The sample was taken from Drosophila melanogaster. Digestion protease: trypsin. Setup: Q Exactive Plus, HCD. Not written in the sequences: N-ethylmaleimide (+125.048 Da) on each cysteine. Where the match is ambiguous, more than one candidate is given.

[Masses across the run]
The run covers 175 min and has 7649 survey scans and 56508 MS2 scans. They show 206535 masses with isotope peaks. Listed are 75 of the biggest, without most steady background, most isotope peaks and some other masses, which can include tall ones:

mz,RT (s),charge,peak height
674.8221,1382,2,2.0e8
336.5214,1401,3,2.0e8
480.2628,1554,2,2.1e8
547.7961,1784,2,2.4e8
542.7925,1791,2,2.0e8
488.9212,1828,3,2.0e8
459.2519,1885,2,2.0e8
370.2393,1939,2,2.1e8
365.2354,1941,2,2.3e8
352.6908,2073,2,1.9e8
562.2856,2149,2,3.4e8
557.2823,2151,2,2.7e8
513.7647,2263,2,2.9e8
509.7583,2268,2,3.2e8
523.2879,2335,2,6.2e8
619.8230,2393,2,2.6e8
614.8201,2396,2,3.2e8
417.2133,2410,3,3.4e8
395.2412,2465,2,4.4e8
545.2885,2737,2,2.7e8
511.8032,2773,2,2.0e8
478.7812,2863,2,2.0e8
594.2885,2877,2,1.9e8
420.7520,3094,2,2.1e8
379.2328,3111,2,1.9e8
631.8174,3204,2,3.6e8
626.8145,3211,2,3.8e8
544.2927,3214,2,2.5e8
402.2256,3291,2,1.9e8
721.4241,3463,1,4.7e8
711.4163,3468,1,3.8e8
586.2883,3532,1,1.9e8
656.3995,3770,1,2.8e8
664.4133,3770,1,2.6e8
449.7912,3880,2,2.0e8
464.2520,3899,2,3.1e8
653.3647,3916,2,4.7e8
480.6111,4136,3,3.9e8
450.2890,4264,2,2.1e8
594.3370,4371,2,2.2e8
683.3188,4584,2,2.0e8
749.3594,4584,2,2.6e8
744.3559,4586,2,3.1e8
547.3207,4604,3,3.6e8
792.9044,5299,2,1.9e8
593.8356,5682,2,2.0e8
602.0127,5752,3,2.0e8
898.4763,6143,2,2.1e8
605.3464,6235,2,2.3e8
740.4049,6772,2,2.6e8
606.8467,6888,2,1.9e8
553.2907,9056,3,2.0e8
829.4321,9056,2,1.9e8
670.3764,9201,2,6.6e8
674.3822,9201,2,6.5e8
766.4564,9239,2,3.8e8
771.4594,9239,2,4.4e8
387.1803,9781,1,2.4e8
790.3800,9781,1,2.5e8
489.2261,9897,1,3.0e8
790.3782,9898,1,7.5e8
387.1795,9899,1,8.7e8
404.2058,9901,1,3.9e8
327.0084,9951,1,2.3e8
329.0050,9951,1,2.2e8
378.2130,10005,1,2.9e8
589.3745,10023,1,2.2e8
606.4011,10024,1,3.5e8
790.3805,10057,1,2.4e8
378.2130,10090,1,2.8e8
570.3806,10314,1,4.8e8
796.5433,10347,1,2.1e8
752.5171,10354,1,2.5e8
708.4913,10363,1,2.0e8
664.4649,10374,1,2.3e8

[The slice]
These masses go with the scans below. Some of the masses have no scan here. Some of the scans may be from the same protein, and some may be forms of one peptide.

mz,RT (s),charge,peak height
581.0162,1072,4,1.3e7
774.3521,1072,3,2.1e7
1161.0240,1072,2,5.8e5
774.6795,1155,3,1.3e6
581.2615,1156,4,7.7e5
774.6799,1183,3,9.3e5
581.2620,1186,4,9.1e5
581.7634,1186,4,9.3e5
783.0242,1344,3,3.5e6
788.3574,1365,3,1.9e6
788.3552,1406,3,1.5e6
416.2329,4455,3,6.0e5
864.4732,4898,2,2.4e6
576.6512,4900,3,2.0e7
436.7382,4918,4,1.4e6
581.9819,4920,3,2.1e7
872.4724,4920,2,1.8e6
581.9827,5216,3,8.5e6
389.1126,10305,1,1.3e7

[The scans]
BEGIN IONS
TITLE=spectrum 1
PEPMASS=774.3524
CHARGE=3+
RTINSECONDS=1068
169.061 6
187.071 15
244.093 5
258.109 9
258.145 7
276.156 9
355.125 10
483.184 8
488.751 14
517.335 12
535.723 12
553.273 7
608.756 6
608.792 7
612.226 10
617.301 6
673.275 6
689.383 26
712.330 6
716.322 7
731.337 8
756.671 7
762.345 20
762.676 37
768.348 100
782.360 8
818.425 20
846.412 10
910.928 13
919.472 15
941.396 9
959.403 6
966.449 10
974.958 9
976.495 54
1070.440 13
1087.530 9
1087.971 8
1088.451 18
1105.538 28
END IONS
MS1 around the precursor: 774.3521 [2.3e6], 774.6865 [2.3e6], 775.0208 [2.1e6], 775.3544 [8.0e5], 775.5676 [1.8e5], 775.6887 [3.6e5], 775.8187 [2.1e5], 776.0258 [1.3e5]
Top hit: EGGEQEKSNEQEGTEGDKIEK 0.99
Fragment annotation:
169.061 → b2-H2O
187.071 → b2
244.093 → b3
258.109 → int. EQ
258.145 → y2-H2O
276.156 → y2
355.125 → b4-H2O
483.184 → b5-H2O
488.751 → y9(2+)
517.335 → y4
535.723 → b10-H2O(2+)
553.273 → y10(2+)
608.756 → b11(2+)
608.792 → y11-NH3(2+)
612.226 → b6-H2O
617.301 → y11(2+)
673.275 → b12(2+)
689.383 → y6
712.330 → y19(3+)
731.337 → y20(3+)
768.348 → precursor-H2O(3+)
782.360 → y14(2+)
818.425 → y7
846.412 → y15(2+)
910.928 → y16(2+)
919.472 → y8
941.396 → b9-H2O
959.403 → b9
966.449 → y17-NH3(2+)
974.958 → y17(2+)
976.495 → y9
1070.440 → b10-H2O
1087.530 → y10-H2O
1087.971 → b20(2+)
1088.451 → b10
1105.538 → y10

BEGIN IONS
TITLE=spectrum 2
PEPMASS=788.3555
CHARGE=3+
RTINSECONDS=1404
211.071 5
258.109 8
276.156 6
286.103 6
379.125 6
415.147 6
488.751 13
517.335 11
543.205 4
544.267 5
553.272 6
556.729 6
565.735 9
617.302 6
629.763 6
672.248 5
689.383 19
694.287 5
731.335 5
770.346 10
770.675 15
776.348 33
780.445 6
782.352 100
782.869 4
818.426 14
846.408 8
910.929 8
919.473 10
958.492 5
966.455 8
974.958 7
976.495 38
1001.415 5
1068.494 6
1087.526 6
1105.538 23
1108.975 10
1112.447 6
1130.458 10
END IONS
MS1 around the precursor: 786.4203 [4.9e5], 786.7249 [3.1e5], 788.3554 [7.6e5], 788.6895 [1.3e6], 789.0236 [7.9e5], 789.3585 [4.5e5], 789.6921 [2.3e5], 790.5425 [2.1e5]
Against scan 1, this peptide measures about 42.01 Da heavier. Shared peaks include scan 1's y9(2+), y10, y10(2+), y11(2+), y15(2+), y16(2+), y17(2+) and y20(3+). Shifted by that mass, divided by the ion's charge: scan 1's b3 to 286.103, b9 to 1001.415, b10 to 1130.458, b11(2+) to 629.763, b12(2+) to 694.287.
Top hit: [Acetyl]-EGGEQEKSNEQEGTEGDKIEK 0.85
Fragment annotation:
211.071 → b2-H2O
258.109 → a3
276.156 → y2
286.103 → b3
415.147 → b4
488.751 → y9(2+)
517.335 → y4
543.205 → b5
544.267 → y10-H2O(2+)
553.272 → y10(2+)
556.729 → b10-H2O(2+)
565.735 → b10(2+)
617.302 → y11(2+)
629.763 → b11(2+)
672.248 → b6
689.383 → y6
694.287 → b12(2+)
731.335 → y20(3+)
818.426 → y7
846.408 → y15(2+)
910.929 → y16(2+)
919.473 → y8
958.492 → y9-H2O
966.455 → y17-NH3(2+)
974.958 → y17(2+)
976.495 → y9
1001.415 → b9
1087.526 → y10-H2O
1105.538 → y10
1108.975 → b20(2+)
1112.447 → b10-H2O
1130.458 → b10

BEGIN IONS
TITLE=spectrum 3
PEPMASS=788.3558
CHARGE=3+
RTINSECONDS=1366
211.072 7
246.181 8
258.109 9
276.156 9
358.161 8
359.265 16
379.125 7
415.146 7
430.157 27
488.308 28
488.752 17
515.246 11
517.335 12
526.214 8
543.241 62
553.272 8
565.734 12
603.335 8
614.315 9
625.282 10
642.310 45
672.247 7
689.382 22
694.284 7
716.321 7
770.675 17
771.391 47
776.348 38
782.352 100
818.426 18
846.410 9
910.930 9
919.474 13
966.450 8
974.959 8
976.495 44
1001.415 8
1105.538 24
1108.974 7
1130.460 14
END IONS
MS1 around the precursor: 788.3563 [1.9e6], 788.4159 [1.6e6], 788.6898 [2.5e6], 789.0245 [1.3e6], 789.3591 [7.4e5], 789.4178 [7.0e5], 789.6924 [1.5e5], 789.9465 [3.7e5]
Same precursor as scan 2. The peaks in common include that scan's y8, y9, y9(2+), y10, y10(2+), y15(2+), y16(2+) and y17(2+).
Top hit: [Acetyl]-EGGEQEKSNEQEGTEGDKIEK 0.85
Fragment annotation:
211.072 → b2-H2O
258.109 → a3
276.156 → y2
415.146 → b4
488.752 → y9(2+)
515.246 → int. EQEK
517.335 → y4
553.272 → y10(2+)
565.734 → b10(2+)
672.247 → b6
689.382 → y6
694.284 → b12(2+)
818.426 → y7
846.410 → y15(2+)
910.930 → y16(2+)
919.474 → y8
966.450 → y17-NH3(2+)
974.959 → y17(2+)
976.495 → y9
1001.415 → b9
1105.538 → y10
1108.974 → b20(2+)
1130.460 → b10

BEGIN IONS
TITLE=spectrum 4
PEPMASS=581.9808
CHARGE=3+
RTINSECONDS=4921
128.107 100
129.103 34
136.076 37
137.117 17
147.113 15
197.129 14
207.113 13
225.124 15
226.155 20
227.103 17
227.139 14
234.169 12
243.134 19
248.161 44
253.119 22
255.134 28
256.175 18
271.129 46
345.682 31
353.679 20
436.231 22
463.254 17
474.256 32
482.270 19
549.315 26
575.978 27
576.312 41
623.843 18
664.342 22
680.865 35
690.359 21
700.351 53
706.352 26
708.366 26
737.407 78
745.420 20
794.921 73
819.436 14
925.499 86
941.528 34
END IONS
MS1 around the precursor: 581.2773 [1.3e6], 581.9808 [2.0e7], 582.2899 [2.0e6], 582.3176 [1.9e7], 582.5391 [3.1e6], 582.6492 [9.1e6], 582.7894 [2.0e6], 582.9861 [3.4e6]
Top hit: [Acetyl]-LDLNAHIPKPEPETK 0.75
Fragment annotation:
128.107 → a1
129.103 → y1-H2O
147.113 → y1
226.155 → int. PK
227.103 → int. PE
243.134 → a2
248.161 → y2
253.119 → b2-H2O
271.129 → b2
353.679 → b6(2+)
436.231 → int. LNAH
463.254 → y8(2+)
474.256 → y4
575.978 → precursor-H2O(3+)
576.312 → precursor-H2O(3+)+i
623.843 → y11(2+)
680.865 → y12(2+)
700.351 → y6
706.352 → b6
737.407 → y13(2+)
794.921 → y14(2+)
819.436 → b7
925.499 → y8

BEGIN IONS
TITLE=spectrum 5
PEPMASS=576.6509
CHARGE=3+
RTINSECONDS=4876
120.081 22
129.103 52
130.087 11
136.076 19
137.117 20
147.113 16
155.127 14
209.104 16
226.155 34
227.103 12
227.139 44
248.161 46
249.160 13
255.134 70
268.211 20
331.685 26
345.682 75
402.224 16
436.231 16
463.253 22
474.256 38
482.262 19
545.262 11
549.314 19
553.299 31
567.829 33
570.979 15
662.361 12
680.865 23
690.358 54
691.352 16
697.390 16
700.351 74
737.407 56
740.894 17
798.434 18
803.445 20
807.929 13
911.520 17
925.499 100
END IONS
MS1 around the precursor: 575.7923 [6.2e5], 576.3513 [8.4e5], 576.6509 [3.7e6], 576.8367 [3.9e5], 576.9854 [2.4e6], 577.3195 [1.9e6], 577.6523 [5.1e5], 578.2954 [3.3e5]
Top hit: [Delta:H(2)C(2)]-LDLNAHIPKPEPETK 0.70
Fragment annotation:
129.103 → y1-H2O
130.087 → y1-NH3
147.113 → y1
209.104 → int. AH
226.155 → int. PK
227.103 → int. PE
227.139 → a2
248.161 → y2
255.134 → b2
345.682 → b6(2+)
402.224 → b7(2+)
436.231 → int. LNAH
463.253 → y8(2+)
474.256 → y4
482.262 → b4
553.299 → b5
570.979 → precursor-NH3(3+)
662.361 → a6
680.865 → y12(2+)
690.358 → b6
700.351 → y6
737.407 → y13(2+)
740.894 → b13(2+)
803.445 → b7
925.499 → y8

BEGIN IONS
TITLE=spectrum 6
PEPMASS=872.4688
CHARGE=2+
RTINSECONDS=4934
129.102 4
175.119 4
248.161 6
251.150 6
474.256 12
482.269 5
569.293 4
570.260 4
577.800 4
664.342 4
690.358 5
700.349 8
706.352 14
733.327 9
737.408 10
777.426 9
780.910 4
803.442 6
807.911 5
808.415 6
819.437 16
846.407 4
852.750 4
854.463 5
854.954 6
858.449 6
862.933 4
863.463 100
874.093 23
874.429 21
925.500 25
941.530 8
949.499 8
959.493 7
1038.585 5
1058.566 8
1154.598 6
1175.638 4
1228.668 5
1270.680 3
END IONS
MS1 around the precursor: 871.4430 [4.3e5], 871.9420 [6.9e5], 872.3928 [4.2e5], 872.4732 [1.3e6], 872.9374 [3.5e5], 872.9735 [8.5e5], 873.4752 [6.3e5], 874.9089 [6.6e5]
Top hit: [Acetyl]-LDLNAHIPKPEPETK 0.85
Fragment annotation:
129.102 → y1-H2O
248.161 → y2
251.150 → int. HI
474.256 → y4
569.293 → b5
700.349 → y6
706.352 → b6
737.408 → y13(2+)
819.437 → b7
863.463 → precursor-H2O(2+)
925.500 → y8
1038.585 → y9
1175.638 → y10
1228.668 → y11-H2O
1270.680 → b11

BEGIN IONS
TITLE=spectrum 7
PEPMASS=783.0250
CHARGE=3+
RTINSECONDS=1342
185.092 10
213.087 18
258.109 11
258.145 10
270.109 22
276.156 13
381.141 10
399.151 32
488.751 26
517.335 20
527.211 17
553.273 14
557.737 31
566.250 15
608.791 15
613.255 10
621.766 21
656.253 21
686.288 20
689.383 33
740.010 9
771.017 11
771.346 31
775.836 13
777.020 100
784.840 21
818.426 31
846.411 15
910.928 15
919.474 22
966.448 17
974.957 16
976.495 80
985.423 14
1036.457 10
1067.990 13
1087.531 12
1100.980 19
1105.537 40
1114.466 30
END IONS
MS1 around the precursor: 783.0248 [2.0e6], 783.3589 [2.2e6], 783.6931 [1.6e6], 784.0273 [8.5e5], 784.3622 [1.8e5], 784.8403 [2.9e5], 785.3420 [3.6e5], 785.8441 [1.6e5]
Against scan 1, this peptide measures about 26.02 Da heavier. The peaks in common include that scan's y8, y9, y9(2+), y10, y10(2+), y15(2+), y16(2+) and y17(2+). Moved by the same mass, divided by the ion's charge: scan 1's b2 to 213.087, b3 to 270.109, b9 to 985.423, b10 to 1114.466, b11(2+) to 621.766.
Top hit: [Delta:H(2)C(2)]-EGGEQEKSNEQEGTEGDKIEK 0.90
Fragment annotation:
185.092 → a2
213.087 → b2
258.109 → int. EQ
258.145 → y2-H2O
270.109 → b3
276.156 → y2
381.141 → b4-H2O
399.151 → b4
488.751 → y9(2+)
517.335 → y4
527.211 → b5
553.273 → y10(2+)
557.737 → b10(2+)
608.791 → y11-NH3(2+)
613.255 → b11-NH3(2+)
621.766 → b11(2+)
656.253 → b6
686.288 → b12(2+)
689.383 → y6
777.020 → precursor-H2O(3+)
818.426 → y7
846.411 → y15(2+)
910.928 → y16(2+)
919.474 → y8
966.448 → y17-NH3(2+)
974.957 → y17(2+)
976.495 → y9
985.423 → b9
1036.457 → b19(2+)
1067.990 → y19(2+)
1087.531 → y10-H2O
1100.980 → b20(2+)
1105.537 → y10
1114.466 → b10

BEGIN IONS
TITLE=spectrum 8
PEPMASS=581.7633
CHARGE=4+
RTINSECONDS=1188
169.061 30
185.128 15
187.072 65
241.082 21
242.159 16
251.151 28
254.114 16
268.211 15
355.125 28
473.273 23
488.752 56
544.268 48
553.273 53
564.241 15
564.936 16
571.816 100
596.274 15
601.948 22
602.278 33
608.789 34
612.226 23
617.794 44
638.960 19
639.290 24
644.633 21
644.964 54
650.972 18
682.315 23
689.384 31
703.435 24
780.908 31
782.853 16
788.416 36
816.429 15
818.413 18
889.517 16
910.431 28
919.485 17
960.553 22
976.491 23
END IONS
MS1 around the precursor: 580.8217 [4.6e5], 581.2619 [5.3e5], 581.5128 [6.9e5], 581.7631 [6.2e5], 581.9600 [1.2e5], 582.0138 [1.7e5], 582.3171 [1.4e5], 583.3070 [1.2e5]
Top hit: EGGEQEKSNEQ[Deamidated]EGTEGDKIEK selected as M+2 0.85
Fragment annotation:
169.061 → b2-H2O
187.072 → b2
355.125 → b4-H2O
488.752 → y9(2+)
544.268 → y10-H2O(2+)
553.273 → y10(2+)
564.936 → y15(3+)
608.789 → y11-H2O(2+)
612.226 → b6-H2O
617.794 → y11(2+)
682.315 → y12(2+)
689.384 → y6
782.853 → y14(2+)
976.491 → y9

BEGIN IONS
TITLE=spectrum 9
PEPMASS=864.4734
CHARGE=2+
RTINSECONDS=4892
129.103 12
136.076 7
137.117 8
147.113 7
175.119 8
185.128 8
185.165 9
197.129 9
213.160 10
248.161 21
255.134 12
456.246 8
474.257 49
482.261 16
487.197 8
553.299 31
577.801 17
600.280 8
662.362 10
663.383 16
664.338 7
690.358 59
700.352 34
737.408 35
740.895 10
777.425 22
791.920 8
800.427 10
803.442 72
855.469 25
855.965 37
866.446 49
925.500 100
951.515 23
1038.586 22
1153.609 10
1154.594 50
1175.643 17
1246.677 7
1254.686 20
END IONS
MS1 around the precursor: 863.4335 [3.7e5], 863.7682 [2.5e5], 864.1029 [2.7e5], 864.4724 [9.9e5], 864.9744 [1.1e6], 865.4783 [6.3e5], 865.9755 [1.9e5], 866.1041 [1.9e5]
Relative to scan 6, this peptide measures about 15.99 Da lighter. Shared peaks include scan 6's y2, y4, y6, y8, y9, y10 and y13(2+). Shifted by that mass: scan 6's b5 to 553.299, b6 to 690.358, b7 to 803.442, b11 to 1254.686.
Top hit: [Delta:H(2)C(2)]-LDLNAHIPKPEPETK 0.85
Fragment annotation:
129.103 → y1-H2O
147.113 → y1
248.161 → y2
255.134 → b2
456.246 → y4-H2O
474.257 → y4
482.261 → b4
553.299 → b5
662.362 → a6
690.358 → b6
700.352 → y6
737.408 → y13(2+)
740.895 → b13(2+)
803.442 → b7
855.469 → precursor-H2O(2+)
855.965 → precursor-NH3(2+)
925.500 → y8
1038.586 → y9
1175.643 → y10
1246.677 → y11
1254.686 → b11

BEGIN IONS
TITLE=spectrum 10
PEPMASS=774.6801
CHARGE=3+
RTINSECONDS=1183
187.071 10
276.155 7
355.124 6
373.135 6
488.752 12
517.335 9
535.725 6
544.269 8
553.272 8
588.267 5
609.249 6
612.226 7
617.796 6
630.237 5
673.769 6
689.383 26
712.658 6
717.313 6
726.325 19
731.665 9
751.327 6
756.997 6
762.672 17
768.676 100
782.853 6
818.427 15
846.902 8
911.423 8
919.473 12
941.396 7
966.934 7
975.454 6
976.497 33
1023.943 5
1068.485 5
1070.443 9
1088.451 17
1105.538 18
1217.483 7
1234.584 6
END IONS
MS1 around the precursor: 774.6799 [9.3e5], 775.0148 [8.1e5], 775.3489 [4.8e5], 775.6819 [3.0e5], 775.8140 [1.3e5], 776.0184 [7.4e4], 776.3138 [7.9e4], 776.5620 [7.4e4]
Relative to scan 1, this peptide measures about 0.98 Da heavier. Recurring here: that scan's y4, y6, y7, y8, y9, y9(2+), y10 and y10(2+). Moved by the same mass, divided by the ion's charge: scan 1's b11(2+) to 609.249, b12(2+) to 673.769, y11(2+) to 617.796, y14(2+) to 782.853, y15(2+) to 846.902.
Top hit: EGGEQEKSNEQ[Deamidated]EGTEGDKIEK 0.99
Fragment annotation:
187.071 → b2
276.155 → y2
355.124 → b4-H2O
373.135 → b4
488.752 → y9(2+)
517.335 → y4
535.725 → b10-H2O(2+)
544.269 → y10-H2O(2+)
553.272 → y10(2+)
609.249 → b11(2+)
612.226 → b6-H2O
617.796 → y11(2+)
630.237 → b6
673.769 → b12(2+)
689.383 → y6
712.658 → y19(3+)
731.665 → y20(3+)
768.676 → precursor-H2O(3+)
782.853 → y14(2+)
818.427 → y7
846.902 → y15(2+)
911.423 → y16(2+)
919.473 → y8
941.396 → b9-H2O
966.934 → y17-NH3(2+)
975.454 → y17(2+)
976.497 → y9
1023.943 → b19(2+)
1068.485 → y19(2+)
1070.443 → b10-H2O
1088.451 → b10
1105.538 → y10
1217.483 → b11
1234.584 → y11

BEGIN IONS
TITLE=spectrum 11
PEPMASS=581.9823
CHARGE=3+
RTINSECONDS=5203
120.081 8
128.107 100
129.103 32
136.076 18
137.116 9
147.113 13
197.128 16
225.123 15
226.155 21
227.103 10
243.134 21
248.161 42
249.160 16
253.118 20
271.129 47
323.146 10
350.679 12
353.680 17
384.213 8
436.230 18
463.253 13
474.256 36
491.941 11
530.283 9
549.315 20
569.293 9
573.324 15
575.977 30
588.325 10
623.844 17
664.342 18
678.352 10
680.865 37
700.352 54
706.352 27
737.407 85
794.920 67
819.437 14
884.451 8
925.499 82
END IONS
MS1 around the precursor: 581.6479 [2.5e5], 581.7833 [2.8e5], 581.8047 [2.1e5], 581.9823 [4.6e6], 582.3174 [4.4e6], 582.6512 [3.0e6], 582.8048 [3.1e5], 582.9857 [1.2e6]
The same neutral mass as scan 6, in a different charge state, but 4 min later. The peaks in common include scan 6's b5, b6, b7, y2, y4, y6, y8 and y13(2+).
Top hit: [Acetyl]-LDLNAHIPKPEPETK 0.75
Fragment annotation:
128.107 → a1
129.103 → y1-H2O
147.113 → y1
226.155 → int. PK
227.103 → int. PE
243.134 → a2
248.161 → y2
253.118 → b2-H2O
271.129 → b2
323.146 → int. NAH
350.679 → y6(2+)
353.680 → b6(2+)
384.213 → b3
436.230 → int. LNAH
463.253 → y8(2+)
474.256 → y4
491.941 → y13(3+)
530.283 → y14(3+)
569.293 → b5
575.977 → precursor-H2O(3+)
588.325 → y10(2+)
623.844 → y11(2+)
680.865 → y12(2+)
700.352 → y6
706.352 → b6
737.407 → y13(2+)
794.920 → y14(2+)
819.437 → b7
925.499 → y8

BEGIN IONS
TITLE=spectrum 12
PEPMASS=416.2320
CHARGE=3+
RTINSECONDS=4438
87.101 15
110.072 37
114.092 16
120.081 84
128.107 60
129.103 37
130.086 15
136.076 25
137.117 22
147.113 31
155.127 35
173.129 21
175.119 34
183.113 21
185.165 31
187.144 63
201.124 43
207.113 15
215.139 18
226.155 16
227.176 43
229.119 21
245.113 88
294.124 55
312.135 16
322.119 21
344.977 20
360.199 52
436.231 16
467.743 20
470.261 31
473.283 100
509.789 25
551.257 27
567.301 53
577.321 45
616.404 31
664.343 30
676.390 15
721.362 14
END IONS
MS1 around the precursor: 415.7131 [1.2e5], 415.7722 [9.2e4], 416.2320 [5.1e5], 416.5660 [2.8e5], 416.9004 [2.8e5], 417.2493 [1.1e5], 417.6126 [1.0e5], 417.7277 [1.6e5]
Top hit: LDLNAHIPKPE 0.99
Fragment annotation:
110.072 → Imm-H
201.124 → a2
229.119 → b2
245.113 → y2
436.231 → int. LNAH
470.261 → y4
509.789 → y9(2+)
567.301 → y10(2+)
664.343 → b6

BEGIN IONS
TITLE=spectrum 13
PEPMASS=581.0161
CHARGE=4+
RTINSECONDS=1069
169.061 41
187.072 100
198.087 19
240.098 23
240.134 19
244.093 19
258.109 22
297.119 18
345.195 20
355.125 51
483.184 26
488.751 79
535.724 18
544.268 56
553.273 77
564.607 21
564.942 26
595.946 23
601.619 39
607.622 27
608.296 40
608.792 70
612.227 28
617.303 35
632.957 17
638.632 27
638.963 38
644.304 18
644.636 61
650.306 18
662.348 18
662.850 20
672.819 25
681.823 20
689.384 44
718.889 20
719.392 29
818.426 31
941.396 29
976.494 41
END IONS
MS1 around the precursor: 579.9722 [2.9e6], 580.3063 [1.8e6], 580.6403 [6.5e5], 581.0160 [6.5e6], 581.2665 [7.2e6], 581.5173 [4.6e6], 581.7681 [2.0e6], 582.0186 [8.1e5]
The same neutral mass as scan 1, in a different charge state and at about the same time. The peaks in common include that scan's b2, b3, y6, y7, y9, y9(2+), y10(2+) and y11(2+).
Top hit: EGGEQEKSNEQEGTEGDKIEK 0.99
Fragment annotation:
169.061 → b2-H2O
187.072 → b2
240.098 → int. EQ-H2O
244.093 → b3
258.109 → int. EQ
345.195 → y6(2+)
355.125 → b4-H2O
483.184 → b5-H2O
488.751 → y9(2+)
535.724 → b10-H2O(2+)
544.268 → y10-H2O(2+)
553.273 → y10(2+)
564.607 → y15(3+)
564.942 → y15(3+)+i
607.622 → y16(3+)
608.296 → y11-H2O(2+)
608.792 → y11-NH3(2+)
612.227 → b6-H2O
617.303 → y11(2+)
650.306 → y17(3+)
672.819 → y12-H2O(2+)
681.823 → y12(2+)
689.384 → y6
818.426 → y7
941.396 → b9-H2O
976.494 → y9

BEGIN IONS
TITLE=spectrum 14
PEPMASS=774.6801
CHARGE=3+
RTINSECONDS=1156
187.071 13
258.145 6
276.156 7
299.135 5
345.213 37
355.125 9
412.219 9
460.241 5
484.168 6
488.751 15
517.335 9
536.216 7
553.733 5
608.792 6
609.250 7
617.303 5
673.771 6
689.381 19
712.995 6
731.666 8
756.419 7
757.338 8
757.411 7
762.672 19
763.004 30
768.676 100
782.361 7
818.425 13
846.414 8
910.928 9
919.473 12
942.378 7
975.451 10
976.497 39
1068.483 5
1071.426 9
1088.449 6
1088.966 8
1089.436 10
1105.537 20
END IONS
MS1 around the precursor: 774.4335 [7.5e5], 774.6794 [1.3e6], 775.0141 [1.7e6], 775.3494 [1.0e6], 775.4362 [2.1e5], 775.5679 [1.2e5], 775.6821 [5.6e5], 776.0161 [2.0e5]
The same precursor as scan 10 and at about the same time. A modification may sit on another residue here, which would move the fragments between the two sites. Recurring here: that scan's y7, y8, y9, y9(2+), y10, y17(2+), y19(2+) and y20(3+).
Top hit: EGGEQ[Deamidated]EKSNEQEGTEGDKIEK 0.99
Fragment annotation:
187.071 → b2
258.145 → y2-H2O
276.156 → y2
355.125 → b4-H2O
460.241 → y8(2+)
484.168 → b5-H2O
488.751 → y9(2+)
517.335 → y4
536.216 → b10-H2O(2+)
608.792 → y11-NH3(2+)
609.250 → b11(2+)
617.303 → y11(2+)
673.771 → b12(2+)
689.381 → y6
731.666 → y20(3+)
768.676 → precursor-H2O(3+)
782.361 → y14(2+)
818.425 → y7
846.414 → y15(2+)
910.928 → y16(2+)
919.473 → y8
942.378 → b9-H2O
975.451 → y17(2+)
976.497 → y9
1068.483 → y19(2+)
1071.426 → b10-H2O
1089.436 → b10
1105.537 → y10

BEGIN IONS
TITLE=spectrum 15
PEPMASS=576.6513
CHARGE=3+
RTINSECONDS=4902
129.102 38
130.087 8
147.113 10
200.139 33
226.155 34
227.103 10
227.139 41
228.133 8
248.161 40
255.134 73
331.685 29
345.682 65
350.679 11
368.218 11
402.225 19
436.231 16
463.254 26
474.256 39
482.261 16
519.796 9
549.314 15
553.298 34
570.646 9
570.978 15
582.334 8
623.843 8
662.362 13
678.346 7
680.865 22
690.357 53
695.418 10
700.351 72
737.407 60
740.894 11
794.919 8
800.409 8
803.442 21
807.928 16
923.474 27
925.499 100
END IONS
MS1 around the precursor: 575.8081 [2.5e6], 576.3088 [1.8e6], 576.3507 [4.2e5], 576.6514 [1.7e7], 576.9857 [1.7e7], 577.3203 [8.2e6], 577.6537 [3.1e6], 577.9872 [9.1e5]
The same neutral mass as scan 9, in a different charge state and at about the same time. The peaks in common include scan 9's b7, b13(2+), y1, y2, y4, y6, y8 and y13(2+).
Top hit: [Delta:H(2)C(2)]-LDLNAHIPKPEPETK 0.80
Fragment annotation:
129.102 → y1-H2O
130.087 → y1-NH3
147.113 → y1
200.139 → int. LN-CO
226.155 → int. PK
227.103 → int. PE
227.139 → a2
228.133 → int. LN
248.161 → y2
255.134 → b2
345.682 → b6(2+)
350.679 → y6(2+)
368.218 → b3
402.225 → b7(2+)
436.231 → int. LNAH
463.254 → y8(2+)
474.256 → y4
482.261 → b4
519.796 → y9(2+)
553.298 → b5
570.646 → precursor-H2O(3+)
570.978 → precursor-NH3(3+)
623.843 → y11(2+)
662.362 → a6
678.346 → int. PKPEPE
680.865 → y12(2+)
690.357 → b6
700.351 → y6
737.407 → y13(2+)
740.894 → b13(2+)
794.919 → y14(2+)
803.442 → b7
925.499 → y8

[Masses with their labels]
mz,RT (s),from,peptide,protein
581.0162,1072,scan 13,EGGEQEKSNEQEGTEGDKIEK,fax
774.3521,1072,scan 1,EGGEQEKSNEQEGTEGDKIEK,fax
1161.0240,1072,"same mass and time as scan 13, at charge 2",EGGEQEKSNEQEGTEGDKIEK,fax
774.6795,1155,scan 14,EGGEQ[Deamidated]EKSNEQEGTEGDKIEK,fax
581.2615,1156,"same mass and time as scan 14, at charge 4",EGGEQ[Deamidated]EKSNEQEGTEGDKIEK,fax
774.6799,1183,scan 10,EGGEQEKSNEQ[Deamidated]EGTEGDKIEK,fax
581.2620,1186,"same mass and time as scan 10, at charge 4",EGGEQEKSNEQ[Deamidated]EGTEGDKIEK,fax
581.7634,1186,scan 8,EGGEQEKSNEQ[Deamidated]EGTEGDKIEK selected as M+2,fax
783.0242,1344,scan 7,[Delta:H(2)C(2)]-EGGEQEKSNEQEGTEGDKIEK,fax
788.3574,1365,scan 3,[Acetyl]-EGGEQEKSNEQEGTEGDKIEK,fax
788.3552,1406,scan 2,[Acetyl]-EGGEQEKSNEQEGTEGDKIEK,fax
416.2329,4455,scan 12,LDLNAHIPKPE,fax
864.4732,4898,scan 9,[Delta:H(2)C(2)]-LDLNAHIPKPEPETK,fax
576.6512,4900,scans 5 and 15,[Delta:H(2)C(2)]-LDLNAHIPKPEPETK (uncertain),"fax, if the peptide is right"
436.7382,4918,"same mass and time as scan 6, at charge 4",[Acetyl]-LDLNAHIPKPEPETK,fax
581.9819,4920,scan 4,[Acetyl]-LDLNAHIPKPEPETK (uncertain),"fax, if the peptide is right"
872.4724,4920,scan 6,[Acetyl]-LDLNAHIPKPEPETK,fax
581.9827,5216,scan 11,[Acetyl]-LDLNAHIPKPEPETK (uncertain),"fax, if the peptide is right"
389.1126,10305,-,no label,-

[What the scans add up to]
- Scans 1, 2, 3, 6, 7, 8, 9, 10, 12, 13 and 14: 3 peptides of Failed axon connections (fax, Q95RI5). These scans cover residues 357-371 and 375-395 of its 418 residues. Scans 4, 5, 11 and 15 may belong here too.